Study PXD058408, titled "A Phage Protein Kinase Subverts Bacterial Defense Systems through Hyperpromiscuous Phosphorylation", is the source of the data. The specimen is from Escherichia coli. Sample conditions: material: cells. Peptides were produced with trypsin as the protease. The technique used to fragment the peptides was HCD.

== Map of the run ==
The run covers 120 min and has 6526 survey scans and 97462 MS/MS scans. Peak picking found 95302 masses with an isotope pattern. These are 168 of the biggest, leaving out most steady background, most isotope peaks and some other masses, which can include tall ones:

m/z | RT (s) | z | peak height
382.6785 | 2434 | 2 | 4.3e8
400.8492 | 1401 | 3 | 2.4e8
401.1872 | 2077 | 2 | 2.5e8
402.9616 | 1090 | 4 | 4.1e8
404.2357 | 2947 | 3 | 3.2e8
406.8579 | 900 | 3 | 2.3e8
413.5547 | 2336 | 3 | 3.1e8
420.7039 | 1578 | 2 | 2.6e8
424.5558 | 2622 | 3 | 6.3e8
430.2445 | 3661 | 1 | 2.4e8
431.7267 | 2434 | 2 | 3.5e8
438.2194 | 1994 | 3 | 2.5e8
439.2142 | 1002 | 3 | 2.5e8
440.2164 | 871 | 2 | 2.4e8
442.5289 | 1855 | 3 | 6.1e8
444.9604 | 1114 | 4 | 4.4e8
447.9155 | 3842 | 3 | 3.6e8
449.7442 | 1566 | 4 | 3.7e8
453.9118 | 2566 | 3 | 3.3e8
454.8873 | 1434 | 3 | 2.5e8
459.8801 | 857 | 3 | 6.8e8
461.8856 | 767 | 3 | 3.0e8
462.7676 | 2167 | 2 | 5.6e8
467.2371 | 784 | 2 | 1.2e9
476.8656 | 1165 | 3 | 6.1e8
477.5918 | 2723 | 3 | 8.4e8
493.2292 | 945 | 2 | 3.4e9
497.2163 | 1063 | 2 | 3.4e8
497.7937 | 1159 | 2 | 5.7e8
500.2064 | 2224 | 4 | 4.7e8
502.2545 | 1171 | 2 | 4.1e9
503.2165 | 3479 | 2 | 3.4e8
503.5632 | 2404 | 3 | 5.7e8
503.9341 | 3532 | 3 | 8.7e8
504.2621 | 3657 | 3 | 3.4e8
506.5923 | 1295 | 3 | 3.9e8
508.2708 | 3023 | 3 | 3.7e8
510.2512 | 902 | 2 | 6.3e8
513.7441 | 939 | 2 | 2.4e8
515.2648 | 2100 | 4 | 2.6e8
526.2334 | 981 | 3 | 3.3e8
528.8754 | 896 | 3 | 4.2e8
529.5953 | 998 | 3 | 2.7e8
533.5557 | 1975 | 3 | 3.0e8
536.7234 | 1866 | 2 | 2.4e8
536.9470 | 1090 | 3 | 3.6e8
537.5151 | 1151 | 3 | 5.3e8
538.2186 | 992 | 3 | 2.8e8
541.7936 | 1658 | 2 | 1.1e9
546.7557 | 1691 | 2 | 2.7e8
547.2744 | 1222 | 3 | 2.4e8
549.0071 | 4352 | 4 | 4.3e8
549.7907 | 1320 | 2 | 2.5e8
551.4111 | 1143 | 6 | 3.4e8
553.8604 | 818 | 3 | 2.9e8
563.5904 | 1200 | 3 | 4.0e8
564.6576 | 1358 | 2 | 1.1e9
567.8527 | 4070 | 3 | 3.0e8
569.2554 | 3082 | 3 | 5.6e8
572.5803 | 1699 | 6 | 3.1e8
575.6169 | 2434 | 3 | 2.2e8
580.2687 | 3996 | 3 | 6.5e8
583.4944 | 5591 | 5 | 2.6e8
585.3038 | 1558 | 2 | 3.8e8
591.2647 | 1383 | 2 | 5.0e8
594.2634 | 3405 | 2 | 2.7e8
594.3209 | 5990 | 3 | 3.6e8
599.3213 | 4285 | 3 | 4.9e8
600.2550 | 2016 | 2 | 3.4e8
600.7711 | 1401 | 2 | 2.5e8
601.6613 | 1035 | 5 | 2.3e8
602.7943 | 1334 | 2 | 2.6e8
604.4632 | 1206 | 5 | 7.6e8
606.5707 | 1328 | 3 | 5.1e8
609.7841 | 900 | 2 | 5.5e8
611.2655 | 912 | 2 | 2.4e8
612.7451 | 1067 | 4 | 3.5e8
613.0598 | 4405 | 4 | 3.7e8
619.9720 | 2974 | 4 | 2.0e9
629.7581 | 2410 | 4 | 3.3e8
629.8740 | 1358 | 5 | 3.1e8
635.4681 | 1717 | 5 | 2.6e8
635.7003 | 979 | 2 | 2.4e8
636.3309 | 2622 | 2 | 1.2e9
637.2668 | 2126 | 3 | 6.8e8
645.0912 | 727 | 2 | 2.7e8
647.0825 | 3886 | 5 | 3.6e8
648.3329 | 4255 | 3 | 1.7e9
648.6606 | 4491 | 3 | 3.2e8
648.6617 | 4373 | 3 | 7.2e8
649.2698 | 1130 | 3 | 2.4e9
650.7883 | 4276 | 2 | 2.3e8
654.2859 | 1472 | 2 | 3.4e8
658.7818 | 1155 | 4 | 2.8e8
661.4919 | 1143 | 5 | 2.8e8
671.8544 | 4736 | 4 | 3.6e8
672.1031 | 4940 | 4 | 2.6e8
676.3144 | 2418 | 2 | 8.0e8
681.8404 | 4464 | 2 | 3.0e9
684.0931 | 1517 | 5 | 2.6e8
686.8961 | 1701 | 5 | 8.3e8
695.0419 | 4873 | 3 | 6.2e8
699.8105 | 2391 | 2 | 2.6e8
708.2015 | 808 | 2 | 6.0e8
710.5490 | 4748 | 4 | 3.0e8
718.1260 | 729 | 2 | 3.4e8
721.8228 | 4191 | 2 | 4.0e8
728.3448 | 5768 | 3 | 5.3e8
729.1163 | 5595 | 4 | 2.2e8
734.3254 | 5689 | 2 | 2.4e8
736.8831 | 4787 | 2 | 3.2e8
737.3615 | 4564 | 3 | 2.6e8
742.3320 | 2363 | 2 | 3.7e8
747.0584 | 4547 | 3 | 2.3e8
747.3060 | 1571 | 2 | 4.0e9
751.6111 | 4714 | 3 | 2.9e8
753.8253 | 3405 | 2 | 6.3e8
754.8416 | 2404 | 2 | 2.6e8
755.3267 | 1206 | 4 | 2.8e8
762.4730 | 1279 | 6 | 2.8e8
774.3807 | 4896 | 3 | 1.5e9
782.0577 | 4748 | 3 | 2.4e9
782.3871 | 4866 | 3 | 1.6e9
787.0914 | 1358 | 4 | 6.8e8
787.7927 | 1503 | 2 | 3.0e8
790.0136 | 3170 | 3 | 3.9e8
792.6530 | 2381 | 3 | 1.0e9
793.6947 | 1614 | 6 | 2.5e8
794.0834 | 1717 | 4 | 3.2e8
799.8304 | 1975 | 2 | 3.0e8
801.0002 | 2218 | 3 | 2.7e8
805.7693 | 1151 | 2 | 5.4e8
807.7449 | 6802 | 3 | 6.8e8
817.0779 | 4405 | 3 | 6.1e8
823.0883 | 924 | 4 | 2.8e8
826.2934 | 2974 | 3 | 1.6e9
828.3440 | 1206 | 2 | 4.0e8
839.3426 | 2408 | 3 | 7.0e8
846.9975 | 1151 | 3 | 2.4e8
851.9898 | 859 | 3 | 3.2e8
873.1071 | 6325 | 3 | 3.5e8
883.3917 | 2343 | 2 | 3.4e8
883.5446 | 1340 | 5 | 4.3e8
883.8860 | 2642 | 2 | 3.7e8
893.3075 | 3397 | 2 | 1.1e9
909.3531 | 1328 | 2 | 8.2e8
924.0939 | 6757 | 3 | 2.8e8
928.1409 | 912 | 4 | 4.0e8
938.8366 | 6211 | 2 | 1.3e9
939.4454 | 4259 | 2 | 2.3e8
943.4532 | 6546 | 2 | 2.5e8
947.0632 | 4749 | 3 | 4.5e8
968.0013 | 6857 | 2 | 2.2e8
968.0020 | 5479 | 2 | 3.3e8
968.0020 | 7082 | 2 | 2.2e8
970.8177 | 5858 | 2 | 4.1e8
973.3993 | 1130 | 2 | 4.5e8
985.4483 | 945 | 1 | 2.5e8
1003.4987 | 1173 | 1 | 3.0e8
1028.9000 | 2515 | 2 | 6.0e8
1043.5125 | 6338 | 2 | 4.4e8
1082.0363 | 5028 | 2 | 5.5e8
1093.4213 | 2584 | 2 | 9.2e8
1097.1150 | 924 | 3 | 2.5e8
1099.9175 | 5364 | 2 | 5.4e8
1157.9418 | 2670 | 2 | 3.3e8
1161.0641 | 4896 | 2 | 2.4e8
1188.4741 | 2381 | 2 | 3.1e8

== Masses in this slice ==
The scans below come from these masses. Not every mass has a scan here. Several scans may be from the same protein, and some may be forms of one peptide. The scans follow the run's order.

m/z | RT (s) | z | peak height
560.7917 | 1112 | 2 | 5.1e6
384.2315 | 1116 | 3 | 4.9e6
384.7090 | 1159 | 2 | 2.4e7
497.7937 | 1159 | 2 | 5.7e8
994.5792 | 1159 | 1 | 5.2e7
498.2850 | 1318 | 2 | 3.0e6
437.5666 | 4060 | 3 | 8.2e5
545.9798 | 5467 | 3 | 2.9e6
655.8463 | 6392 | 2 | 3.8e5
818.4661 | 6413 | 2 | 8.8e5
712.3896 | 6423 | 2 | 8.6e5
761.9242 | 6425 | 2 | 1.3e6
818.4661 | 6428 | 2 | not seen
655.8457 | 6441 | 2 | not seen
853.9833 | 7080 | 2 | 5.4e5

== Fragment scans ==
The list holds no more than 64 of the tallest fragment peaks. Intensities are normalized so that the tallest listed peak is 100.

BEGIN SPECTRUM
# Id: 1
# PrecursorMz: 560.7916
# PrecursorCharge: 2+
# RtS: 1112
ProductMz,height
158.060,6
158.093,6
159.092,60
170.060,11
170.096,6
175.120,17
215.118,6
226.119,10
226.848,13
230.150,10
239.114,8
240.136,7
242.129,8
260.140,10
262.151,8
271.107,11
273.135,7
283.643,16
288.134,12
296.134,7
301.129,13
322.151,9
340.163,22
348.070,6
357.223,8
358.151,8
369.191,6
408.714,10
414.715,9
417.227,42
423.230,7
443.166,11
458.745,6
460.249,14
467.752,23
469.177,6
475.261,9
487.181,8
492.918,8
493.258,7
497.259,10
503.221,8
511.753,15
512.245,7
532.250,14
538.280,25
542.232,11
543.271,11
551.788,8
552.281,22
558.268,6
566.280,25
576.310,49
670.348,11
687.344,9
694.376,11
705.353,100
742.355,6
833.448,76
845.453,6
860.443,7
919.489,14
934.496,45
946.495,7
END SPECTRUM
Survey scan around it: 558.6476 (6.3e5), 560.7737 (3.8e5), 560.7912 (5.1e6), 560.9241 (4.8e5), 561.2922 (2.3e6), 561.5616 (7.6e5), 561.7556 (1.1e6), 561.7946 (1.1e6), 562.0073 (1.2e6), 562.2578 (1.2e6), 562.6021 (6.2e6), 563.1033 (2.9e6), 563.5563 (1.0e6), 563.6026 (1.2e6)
Identified fragments: 158.093: y1-NH3 | 159.092: W immonium | 175.120: y1 | 230.150: internal TK | 260.140: a2 | 262.151: y2 | 288.134: b2 | 408.714: y7-NH3++ | 417.227: y7++ | 458.745: y8-H2O++ | 467.752: y8++ | 475.261: y4 | 551.788: p-H2O++ | 552.281: p-NH3++ | 576.310: y5 | 687.344: y6-H2O | 705.353: y6 | 742.355: b6-H2O | 833.448: y7 | 934.496: y8
Matches: {"WTKETNVSR": "99%"}

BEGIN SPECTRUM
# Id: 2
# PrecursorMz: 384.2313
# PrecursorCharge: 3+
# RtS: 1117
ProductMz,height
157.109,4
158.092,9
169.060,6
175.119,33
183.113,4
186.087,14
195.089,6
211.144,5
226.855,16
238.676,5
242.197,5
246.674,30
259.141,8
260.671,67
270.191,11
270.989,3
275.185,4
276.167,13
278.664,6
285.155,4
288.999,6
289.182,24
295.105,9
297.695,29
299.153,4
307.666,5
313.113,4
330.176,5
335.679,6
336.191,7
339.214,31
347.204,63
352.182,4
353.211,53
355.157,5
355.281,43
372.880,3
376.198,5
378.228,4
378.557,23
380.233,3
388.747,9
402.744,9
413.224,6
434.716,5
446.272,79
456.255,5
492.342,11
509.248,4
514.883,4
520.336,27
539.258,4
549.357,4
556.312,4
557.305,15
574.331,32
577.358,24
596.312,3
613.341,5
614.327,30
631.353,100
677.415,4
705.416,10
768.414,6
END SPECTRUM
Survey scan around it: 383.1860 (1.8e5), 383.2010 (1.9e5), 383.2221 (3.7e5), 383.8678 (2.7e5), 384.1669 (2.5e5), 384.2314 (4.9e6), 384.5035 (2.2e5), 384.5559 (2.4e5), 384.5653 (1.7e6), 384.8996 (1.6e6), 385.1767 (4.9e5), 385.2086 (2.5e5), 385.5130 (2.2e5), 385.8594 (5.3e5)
Identified fragments: 157.109: y1-H2O | 158.092: y1-NH3 | 175.119: y1 | 186.087: internal GQ | 195.089: internal HG | 242.197: a2 | 259.141: y2-NH3 | 260.671: b4++ | 270.191: b2 | 276.167: y2 | 278.664: y5-H2O++ | 285.155: internal GQV | 289.182: b5++ | 307.666: y6-NH3++ | 330.176: y3-NH3 | 347.204: y3 | 353.211: b6++ | 355.281: a3 | 376.198: y7-NH3++ | 378.228: p-H2O+++ | 378.557: p-NH3+++ | 402.744: b7++ | 446.272: y4 | 492.342: a4 | 520.336: b4 | 557.305: y5-NH3 | 574.331: y5 | 577.358: b5 | 613.341: y6-H2O | 614.327: y6-NH3 | 631.353: y6 | 705.416: b6 | 768.414: y7
Matches: {"RLIHGQVATR": "99%"}

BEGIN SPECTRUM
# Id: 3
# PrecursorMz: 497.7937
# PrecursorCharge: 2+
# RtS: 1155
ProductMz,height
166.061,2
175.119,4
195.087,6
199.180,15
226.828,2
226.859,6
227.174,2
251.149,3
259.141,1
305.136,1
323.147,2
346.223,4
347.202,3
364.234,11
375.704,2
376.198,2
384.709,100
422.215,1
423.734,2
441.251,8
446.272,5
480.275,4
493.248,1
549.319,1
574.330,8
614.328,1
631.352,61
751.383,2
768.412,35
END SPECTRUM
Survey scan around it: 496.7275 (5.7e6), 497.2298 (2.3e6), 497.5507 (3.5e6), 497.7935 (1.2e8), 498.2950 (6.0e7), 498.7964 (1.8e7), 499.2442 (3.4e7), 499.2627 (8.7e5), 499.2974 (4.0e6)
Relative to scan 2, this peptide measures about 156.10 Da lighter. Recurring here: that scan's y1, y3, y4, y5, y6 and y7. Moved by the same mass: scan 2's b4 to 364.234 (b3 here), b6 to 549.319 (b5 here).
Identified fragments: 175.119: y1 | 195.087: internal HG | 199.180: a2 | 227.174: b2 | 251.149: internal IH | 259.141: y2-NH3 | 323.147: internal HGQ | 346.223: b3-H2O | 347.202: y3 | 364.234: b3 | 375.704: y7-H2O++ | 376.198: y7-NH3++ | 384.709: y7++ | 422.215: internal HGQV | 441.251: y8++ | 446.272: y4 | 549.319: b5 | 574.330: y5 | 614.328: y6-NH3 | 631.352: y6 | 751.383: y7-NH3 | 768.412: y7
Matches: {"LIHGQVATR": "99%"}

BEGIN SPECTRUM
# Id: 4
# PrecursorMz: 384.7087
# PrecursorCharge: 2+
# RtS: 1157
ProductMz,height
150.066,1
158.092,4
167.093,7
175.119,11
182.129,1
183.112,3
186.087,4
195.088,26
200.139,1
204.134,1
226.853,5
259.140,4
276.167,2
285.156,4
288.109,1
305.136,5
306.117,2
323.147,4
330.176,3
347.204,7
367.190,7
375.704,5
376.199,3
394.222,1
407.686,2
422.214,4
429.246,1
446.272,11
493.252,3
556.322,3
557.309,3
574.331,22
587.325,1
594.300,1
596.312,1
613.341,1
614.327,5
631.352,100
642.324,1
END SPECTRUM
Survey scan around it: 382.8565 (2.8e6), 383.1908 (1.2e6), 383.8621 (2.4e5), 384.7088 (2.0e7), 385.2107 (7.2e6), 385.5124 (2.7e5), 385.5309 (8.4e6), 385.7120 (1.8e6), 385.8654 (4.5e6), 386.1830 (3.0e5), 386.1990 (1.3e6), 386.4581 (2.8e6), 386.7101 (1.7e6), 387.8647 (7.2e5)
Relative to scan 3, this peptide measures about 226.17 Da lighter. The two peak together, so the shorter may have broken off the longer in the ion source. Shared peaks include that scan's y1, y3, y4, y5 and y6. Moved by the same mass: scan 3's b5 to 323.147 (b3 here).
Identified fragments: 158.092: y1-NH3 | 167.093: a2 | 175.119: y1 | 186.087: internal GQ | 195.088: b2 | 259.140: y2-NH3 | 276.167: y2 | 285.156: internal GQV | 305.136: b3-H2O | 306.117: b3-NH3 | 323.147: b3 | 330.176: y3-NH3 | 347.204: y3 | 375.704: p-H2O++ | 376.199: p-NH3++ | 394.222: a4 | 422.214: b4 | 429.246: y4-NH3 | 446.272: y4 | 493.252: b5 | 556.322: y5-H2O | 557.309: y5-NH3 | 574.331: y5 | 594.300: b6 | 613.341: y6-H2O | 614.327: y6-NH3 | 631.352: y6
Matches: {"HGQVATR": "99%"}

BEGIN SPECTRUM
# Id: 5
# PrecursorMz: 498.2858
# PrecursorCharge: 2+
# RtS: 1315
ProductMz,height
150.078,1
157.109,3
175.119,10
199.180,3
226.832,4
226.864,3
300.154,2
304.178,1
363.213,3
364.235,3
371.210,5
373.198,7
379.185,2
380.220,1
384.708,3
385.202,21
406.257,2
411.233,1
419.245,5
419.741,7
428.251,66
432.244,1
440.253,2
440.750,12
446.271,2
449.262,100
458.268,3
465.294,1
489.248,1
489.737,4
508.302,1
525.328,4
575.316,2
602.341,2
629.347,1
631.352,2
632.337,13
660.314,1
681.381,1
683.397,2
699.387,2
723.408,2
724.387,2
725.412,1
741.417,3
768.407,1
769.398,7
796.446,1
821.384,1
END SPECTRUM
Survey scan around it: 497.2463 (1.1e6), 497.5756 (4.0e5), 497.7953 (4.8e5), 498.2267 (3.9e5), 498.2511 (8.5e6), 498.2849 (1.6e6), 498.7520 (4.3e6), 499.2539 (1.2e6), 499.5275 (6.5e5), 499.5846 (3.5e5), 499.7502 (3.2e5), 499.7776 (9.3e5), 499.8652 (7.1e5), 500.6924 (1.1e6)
Relative to scan 3, the neutral mass is about 0.98 Da heavier. The peaks in common include scan 3's b3, y1 and y4. Moved by the same mass, divided by the ion's charge: that scan's y5 to 575.316, y6 to 632.337, y7 to 769.398, y7++ to 385.202.
Identified fragments: 157.109: y1-H2O | 175.119: y1 | 199.180: a2 | 364.235: b3 | 385.202: y7++ | 411.233: b8++ | 446.271: y4 | 575.316: y5 | 631.352: b6-H2O | 632.337: y6 | 769.398: y7
Matches: {"LIHGQ(deam)VATR": "99%"}

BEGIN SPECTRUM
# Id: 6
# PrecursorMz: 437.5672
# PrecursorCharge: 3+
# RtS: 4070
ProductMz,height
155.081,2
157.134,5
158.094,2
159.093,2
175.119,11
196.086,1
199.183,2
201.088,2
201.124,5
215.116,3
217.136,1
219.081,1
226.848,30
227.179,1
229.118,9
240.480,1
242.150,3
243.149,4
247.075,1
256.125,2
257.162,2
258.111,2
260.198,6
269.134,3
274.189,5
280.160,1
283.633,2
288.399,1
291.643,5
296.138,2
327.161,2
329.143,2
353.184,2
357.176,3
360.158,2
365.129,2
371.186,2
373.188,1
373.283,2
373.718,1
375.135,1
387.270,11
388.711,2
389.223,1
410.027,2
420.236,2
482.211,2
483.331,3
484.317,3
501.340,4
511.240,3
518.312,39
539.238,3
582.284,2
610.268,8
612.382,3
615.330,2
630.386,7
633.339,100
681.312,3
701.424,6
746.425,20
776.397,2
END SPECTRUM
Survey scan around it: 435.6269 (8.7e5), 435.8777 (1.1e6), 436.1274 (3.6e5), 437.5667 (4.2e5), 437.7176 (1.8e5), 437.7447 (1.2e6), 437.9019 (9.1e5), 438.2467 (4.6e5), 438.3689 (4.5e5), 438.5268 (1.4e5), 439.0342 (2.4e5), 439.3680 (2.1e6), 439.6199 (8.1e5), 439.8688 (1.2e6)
Identified fragments: 159.093: W immonium | 260.198: y2 | 296.138: b3 | 373.283: y3 | 483.331: y4-H2O | 484.317: y4-NH3 | 501.340: y4 | 511.240: a5 | 539.238: b5 | 582.284: a6 | 610.268: b6 | 612.382: y5-H2O | 630.386: y5 | 681.312: b7 | 701.424: y6
Matches: {"GTHGWAAEQLLK": "90%"}

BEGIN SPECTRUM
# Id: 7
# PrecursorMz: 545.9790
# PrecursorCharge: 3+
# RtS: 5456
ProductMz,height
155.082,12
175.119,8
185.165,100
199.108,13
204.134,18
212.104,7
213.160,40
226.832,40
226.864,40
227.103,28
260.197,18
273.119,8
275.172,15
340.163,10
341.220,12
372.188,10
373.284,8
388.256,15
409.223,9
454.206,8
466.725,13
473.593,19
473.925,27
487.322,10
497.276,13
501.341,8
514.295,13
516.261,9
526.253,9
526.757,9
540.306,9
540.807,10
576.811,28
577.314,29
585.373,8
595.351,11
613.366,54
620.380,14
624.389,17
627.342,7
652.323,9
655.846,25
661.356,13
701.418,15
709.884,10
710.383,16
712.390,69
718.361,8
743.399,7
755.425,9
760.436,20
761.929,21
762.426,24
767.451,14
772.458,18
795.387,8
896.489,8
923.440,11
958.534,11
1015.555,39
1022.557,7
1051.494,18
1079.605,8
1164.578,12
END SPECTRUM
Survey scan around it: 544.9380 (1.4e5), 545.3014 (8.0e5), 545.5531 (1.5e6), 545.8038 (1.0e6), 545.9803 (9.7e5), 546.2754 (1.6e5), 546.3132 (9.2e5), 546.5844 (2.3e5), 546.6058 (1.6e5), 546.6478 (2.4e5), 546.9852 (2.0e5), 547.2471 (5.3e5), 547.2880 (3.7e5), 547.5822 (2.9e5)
Compared with scan 6, this peptide measures about 325.24 Da heavier. The peaks in common include that scan's y2, y3, y4 and y6.
Identified fragments: 185.165: a2 | 213.160: b2 | 260.197: y2 | 373.284: y3 | 409.223: internal IGTH | 501.341: y4 | 540.306: p-NH3+++ | 576.811: y10++ | 577.314: y10++ 13C | 613.366: y5-NH3 | 627.342: y11++ | 655.846: y12++ | 701.418: y6 | 712.390: y13++ | 755.425: y7-NH3 | 761.929: y14++ | 762.426: y14++ 13C | 772.458: y7 | 958.534: y8 | 1015.555: y9
Matches: {"IVIGTHGWAAEQLLK": "99%"}

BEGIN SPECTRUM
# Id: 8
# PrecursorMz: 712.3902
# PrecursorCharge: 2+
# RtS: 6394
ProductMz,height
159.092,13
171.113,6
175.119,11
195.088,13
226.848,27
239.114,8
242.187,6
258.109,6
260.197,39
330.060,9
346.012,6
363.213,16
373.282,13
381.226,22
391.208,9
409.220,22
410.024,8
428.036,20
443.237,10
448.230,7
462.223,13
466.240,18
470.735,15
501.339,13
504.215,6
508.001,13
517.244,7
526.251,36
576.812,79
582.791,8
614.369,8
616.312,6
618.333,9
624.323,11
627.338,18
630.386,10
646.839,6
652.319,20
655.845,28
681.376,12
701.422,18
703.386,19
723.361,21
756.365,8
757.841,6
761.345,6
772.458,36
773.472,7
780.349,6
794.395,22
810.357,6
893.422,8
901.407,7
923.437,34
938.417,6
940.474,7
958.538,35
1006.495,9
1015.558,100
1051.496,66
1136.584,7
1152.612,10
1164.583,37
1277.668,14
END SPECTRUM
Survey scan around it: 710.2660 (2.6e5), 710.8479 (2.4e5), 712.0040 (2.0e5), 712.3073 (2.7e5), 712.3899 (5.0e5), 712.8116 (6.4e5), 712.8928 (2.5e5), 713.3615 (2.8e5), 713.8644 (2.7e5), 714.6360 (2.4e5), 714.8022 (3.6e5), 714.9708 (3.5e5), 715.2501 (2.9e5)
Against scan 6, this peptide measures about 113.09 Da heavier. Recurring here: scan 6's y2, y3, y4, y5 and y6. Moved by the same mass: scan 6's b3 to 409.220 (b4 here), b5 to 652.319 (b6 here), b6 to 723.361 (b7 here), b7 to 794.395 (b8 here).
Identified fragments: 159.092: W immonium | 171.113: b2 | 195.088: internal HG | 239.114: internal TH | 242.187: y2-H2O | 258.109: internal EQ | 260.197: y2 | 373.282: y3 | 381.226: a4 | 391.208: b4-H2O | 409.220: b4 | 448.230: b5-H2O | 462.223: b9++ | 466.240: b5 | 501.339: y4 | 517.244: b10-H2O++ | 526.251: b10++ | 576.812: y10++ | 582.791: b11++ | 618.333: y11-H2O++ | 624.323: a6 | 627.338: y11++ | 630.386: y5 | 646.839: y12-H2O++ | 652.319: b6 | 655.845: y12++ | 701.422: y6 | 703.386: p-H2O++ | 723.361: b7 | 772.458: y7 | 794.395: b8 | 923.437: b9 | 958.538: y8 | 1015.558: y9 | 1051.496: b10 | 1136.584: a11 | 1152.612: y10 | 1164.583: b11 | 1277.668: b12
Matches: {"IGTHGWAAEQLLK": "99%"}

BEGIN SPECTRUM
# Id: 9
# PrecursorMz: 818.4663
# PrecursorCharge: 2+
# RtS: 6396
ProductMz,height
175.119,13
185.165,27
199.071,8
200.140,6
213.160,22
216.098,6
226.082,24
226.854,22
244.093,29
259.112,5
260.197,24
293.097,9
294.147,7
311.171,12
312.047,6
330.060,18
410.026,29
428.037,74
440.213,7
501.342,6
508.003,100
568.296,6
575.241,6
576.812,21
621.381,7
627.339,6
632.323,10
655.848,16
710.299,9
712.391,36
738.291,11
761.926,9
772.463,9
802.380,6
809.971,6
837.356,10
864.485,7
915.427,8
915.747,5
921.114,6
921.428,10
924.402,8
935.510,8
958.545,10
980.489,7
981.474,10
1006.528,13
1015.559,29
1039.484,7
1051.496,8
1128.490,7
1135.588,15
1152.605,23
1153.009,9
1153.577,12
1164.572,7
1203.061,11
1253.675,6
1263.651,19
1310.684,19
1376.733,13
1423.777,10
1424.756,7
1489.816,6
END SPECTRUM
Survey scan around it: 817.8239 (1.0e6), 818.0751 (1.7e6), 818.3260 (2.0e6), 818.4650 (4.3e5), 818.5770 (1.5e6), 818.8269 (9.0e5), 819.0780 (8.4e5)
Same neutral mass as scan 7, at another charge, but 16 min later. The peaks in common include that scan's y7, y8, y9, y10++, y11++, y12++, y13++ and y14++.
Identified fragments: 185.165: a2 | 213.160: b2 | 260.197: y2 | 501.342: y4 | 568.296: b11++ | 576.812: y10++ | 621.381: b6 | 627.339: y11++ | 632.323: b12++ | 655.848: y12++ | 712.391: y13++ | 761.926: y14++ | 772.463: y7 | 864.485: b8 | 935.510: b9 | 958.545: y8 | 1015.559: y9 | 1135.588: b11 | 1152.605: y10 | 1253.675: y11 | 1263.651: b12 | 1310.684: y12 | 1376.733: b13 | 1423.777: y13 | 1489.816: b14
Matches: {"IVIGTHGWAAEQLLK": "99%"}

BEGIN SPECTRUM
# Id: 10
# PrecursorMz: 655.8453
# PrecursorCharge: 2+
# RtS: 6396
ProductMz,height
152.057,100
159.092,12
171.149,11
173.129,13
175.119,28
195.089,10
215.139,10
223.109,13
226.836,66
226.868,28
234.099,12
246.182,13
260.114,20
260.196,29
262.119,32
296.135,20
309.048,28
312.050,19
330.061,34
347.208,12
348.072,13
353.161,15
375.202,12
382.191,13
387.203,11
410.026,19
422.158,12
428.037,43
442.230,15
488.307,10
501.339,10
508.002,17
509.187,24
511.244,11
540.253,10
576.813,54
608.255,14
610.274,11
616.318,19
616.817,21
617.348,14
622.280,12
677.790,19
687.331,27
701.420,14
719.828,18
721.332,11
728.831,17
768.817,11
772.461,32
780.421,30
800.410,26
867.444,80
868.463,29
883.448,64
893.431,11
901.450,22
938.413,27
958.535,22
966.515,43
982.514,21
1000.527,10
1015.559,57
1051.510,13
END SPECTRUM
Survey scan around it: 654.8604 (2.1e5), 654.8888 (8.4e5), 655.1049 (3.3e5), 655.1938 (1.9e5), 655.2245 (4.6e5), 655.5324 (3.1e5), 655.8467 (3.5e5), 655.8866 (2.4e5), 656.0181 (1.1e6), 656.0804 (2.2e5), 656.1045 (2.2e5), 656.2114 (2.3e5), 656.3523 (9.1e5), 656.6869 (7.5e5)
Same neutral mass as scan 6, at another charge, but 39 min later. Recurring here: that scan's b3, b6, y2, y4 and y6.
Identified fragments: 159.092: W immonium | 260.196: y2 | 296.135: b3 | 353.161: b4 | 442.230: internal AEQL | 501.339: y4 | 576.813: y10++ | 610.274: b6 | 701.420: y6 | 772.461: y7 | 938.413: b9 | 958.535: y8 | 1015.559: y9 | 1051.510: b10
Matches: {"GTHGWAAEQLLK": "99%"}

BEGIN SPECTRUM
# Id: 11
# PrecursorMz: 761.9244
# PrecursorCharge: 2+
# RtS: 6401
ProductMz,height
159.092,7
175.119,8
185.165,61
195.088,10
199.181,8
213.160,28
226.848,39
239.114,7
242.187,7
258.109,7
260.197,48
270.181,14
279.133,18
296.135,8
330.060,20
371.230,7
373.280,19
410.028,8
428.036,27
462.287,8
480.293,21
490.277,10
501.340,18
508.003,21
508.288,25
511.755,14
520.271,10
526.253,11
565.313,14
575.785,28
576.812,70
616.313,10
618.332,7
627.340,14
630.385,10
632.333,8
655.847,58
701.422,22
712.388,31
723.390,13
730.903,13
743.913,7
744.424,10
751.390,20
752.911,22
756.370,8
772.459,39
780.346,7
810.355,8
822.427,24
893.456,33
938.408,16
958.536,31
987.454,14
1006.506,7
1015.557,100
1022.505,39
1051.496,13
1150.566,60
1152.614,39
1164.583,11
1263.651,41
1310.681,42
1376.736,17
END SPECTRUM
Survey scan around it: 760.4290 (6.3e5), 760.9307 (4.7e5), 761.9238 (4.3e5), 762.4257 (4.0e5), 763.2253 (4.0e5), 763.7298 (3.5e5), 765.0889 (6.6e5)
Against scan 8, the neutral mass is about 99.07 Da heavier. Shared peaks include that scan's y6, y7, y8, y9, y10, y10++, y11++ and y12++. Shifted by that mass: scan 8's b2 to 270.181 (b3 here), b4 to 508.288 (b5 here), b5 to 565.313 (b6 here), b6 to 751.390 (b7 here), b7 to 822.427 (b8 here).
Identified fragments: 159.092: W immonium | 185.165: a2 | 195.088: internal HG | 213.160: b2 | 239.114: internal TH | 242.187: a3 | 258.109: internal EQ | 260.197: y2 | 270.181: b3 | 296.135: internal GTH | 371.230: b4 | 373.280: y3 | 480.293: a5 | 490.277: b5-H2O | 501.340: y4 | 508.288: b5 | 511.755: b10++ | 565.313: b6 | 575.785: b11++ | 576.812: y10++ | 618.332: y11-H2O++ | 627.340: y11++ | 630.385: y5 | 632.333: b12++ | 655.847: y12++ | 701.422: y6 | 712.388: y13++ | 723.390: a7 | 751.390: b7 | 752.911: p-H2O++ | 772.459: y7 | 822.427: b8 | 893.456: b9 | 958.536: y8 | 1015.557: y9 | 1022.505: b10 | 1150.566: b11 | 1152.614: y10 | 1263.651: b12 | 1310.681: y12 | 1376.736: b13
Matches: {"VIGTHGWAAEQLLK": "99%"}

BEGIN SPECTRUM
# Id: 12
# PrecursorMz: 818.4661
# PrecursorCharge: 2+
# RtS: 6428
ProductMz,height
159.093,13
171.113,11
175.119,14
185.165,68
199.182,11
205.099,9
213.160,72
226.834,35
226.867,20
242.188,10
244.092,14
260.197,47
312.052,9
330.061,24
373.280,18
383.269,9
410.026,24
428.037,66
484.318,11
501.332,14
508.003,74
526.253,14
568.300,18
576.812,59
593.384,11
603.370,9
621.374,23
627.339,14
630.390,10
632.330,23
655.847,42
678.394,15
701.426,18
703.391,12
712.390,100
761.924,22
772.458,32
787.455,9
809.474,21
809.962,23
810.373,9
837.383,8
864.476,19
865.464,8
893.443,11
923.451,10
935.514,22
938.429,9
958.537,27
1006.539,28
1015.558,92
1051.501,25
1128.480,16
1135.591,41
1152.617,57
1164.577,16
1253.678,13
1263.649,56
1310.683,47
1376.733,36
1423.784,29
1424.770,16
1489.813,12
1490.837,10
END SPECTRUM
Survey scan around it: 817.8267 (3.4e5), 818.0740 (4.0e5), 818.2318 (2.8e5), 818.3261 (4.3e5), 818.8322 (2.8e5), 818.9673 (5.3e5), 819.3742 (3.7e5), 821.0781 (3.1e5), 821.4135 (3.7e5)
The same precursor as scan 9. Recurring here: scan 9's y10++, y11, y11++, y12, y12++, y13, y13++ and y14++.
Identified fragments: 159.093: W immonium | 171.113: internal IG | 185.165: a2 | 213.160: b2 | 242.188: y2-H2O | 260.197: y2 | 373.280: y3 | 383.269: b4 | 484.318: b5 | 568.300: b11++ | 576.812: y10++ | 603.370: b6-H2O | 621.374: b6 | 627.339: y11++ | 630.390: y5 | 632.330: b12++ | 655.847: y12++ | 678.394: b7 | 701.426: y6 | 703.391: y13-H2O++ | 712.390: y13++ | 761.924: y14++ | 772.458: y7 | 809.962: p-NH3++ | 864.476: b8 | 935.514: b9 | 958.537: y8 | 1006.539: b10 | 1015.558: y9 | 1135.591: b11 | 1152.617: y10 | 1253.678: y11 | 1263.649: b12 | 1310.683: y12 | 1376.733: b13 | 1423.784: y13 | 1489.813: b14
Matches: {"IVIGTHGWAAEQLLK": "99%"}

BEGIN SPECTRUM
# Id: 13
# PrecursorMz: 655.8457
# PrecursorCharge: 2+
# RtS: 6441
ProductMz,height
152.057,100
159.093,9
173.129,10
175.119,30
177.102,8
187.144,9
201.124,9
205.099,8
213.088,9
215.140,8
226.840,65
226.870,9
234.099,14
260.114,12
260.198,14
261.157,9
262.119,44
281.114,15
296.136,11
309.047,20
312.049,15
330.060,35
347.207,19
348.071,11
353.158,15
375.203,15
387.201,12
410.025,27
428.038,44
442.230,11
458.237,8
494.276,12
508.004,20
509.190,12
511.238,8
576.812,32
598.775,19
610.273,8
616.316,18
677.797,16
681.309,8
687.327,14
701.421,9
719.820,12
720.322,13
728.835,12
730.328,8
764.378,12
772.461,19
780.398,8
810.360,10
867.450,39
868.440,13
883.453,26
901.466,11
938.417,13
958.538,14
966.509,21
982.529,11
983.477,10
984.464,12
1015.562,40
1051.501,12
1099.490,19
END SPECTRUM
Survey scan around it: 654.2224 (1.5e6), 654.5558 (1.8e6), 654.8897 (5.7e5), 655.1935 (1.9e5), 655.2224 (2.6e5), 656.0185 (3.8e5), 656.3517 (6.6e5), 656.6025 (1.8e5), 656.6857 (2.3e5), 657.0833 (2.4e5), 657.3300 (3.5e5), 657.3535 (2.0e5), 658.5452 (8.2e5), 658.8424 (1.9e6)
The same precursor as scan 10. Shared peaks include scan 10's b9, b10, y2, y6, y7, y8, y9 and y10++.
Identified fragments: 159.093: W immonium | 260.198: y2 | 296.136: b3 | 353.158: b4 | 576.812: y10++ | 610.273: b6 | 681.309: b7 | 701.421: y6 | 772.461: y7 | 810.360: b8 | 938.417: b9 | 958.538: y8 | 1015.562: y9 | 1051.501: b10
Matches: {"GTHGWAAEQLLK": "99%"}

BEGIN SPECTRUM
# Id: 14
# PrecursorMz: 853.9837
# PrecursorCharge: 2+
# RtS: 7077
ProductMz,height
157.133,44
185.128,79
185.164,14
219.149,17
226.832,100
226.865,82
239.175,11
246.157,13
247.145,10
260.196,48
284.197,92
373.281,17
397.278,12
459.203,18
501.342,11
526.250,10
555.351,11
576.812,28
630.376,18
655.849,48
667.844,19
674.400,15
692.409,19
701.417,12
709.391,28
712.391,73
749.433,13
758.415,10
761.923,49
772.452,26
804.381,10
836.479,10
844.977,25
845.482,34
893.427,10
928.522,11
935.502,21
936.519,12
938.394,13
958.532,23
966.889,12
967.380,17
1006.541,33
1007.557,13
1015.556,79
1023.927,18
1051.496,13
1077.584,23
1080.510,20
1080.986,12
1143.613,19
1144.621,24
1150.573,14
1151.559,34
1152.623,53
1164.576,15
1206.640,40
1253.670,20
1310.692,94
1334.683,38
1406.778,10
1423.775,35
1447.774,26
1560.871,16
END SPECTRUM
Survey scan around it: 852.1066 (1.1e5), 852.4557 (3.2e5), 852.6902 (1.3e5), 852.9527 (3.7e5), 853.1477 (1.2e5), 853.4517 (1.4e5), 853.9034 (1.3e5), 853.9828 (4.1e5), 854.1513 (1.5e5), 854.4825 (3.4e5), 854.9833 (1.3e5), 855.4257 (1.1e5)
Relative to scan 9, the neutral mass is about 71.03 Da heavier. The peaks in common include that scan's y10, y10++, y11, y12, y12++, y13, y13++ and y14++. Shifted by that mass: scan 9's b2 to 284.197 (b3 here), b6 to 692.409 (b7 here), b8 to 935.502 (b9 here), b9 to 1006.541 (b10 here), b11 to 1206.640 (b12 here).
Identified fragments: 157.133: a2 | 185.128: b2 | 260.196: y2 | 284.197: b3 | 373.281: y3 | 397.278: b4 | 501.342: y4 | 555.351: b6 | 576.812: y10++ | 630.376: y5 | 655.849: y12++ | 667.844: b13++ | 674.400: b7-H2O | 692.409: b7 | 701.417: y6 | 712.391: y13++ | 749.433: b8 | 761.923: y14++ | 772.452: y7 | 844.977: p-H2O++ | 845.482: p-NH3++ | 935.502: b9 | 958.532: y8 | 1006.541: b10 | 1015.556: y9 | 1077.584: b11 | 1152.623: y10 | 1206.640: b12 | 1253.670: y11 | 1310.692: y12 | 1334.683: b13 | 1423.775: y13 | 1447.774: b14 | 1560.871: b15
Matches: {"AIVIGTHGWAAEQLLK": "99%"}

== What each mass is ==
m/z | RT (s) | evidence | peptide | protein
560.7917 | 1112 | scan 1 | WTKETNVSR | manX
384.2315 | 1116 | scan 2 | RLIHGQVATR | manX
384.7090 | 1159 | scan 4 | HGQVATR | manX
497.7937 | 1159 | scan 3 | LIHGQVATR | manX
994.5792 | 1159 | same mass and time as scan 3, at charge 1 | LIHGQVATR | manX
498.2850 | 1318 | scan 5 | LIHGQ(deam)VATR | manX
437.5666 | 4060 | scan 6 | GTHGWAAEQLLK | manX
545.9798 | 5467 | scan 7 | IVIGTHGWAAEQLLK | manX
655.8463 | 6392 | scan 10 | GTHGWAAEQLLK | manX
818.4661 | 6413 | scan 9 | IVIGTHGWAAEQLLK | manX
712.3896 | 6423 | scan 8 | IGTHGWAAEQLLK | manX
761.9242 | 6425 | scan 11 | VIGTHGWAAEQLLK | manX
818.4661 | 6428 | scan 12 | IVIGTHGWAAEQLLK | manX
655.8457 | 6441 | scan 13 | GTHGWAAEQLLK | manX
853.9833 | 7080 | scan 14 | AIVIGTHGWAAEQLLK | manX

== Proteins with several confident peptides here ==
- Scans 1, 2, 3, 4, 5, 6, 7, 8, 9, 10, 11, 12, 13 and 14: 9 peptides of PTS system mannose-specific EIIAB component (manX, P69799). These scans cover residues 4-19 and 172-190 of its 323 residues.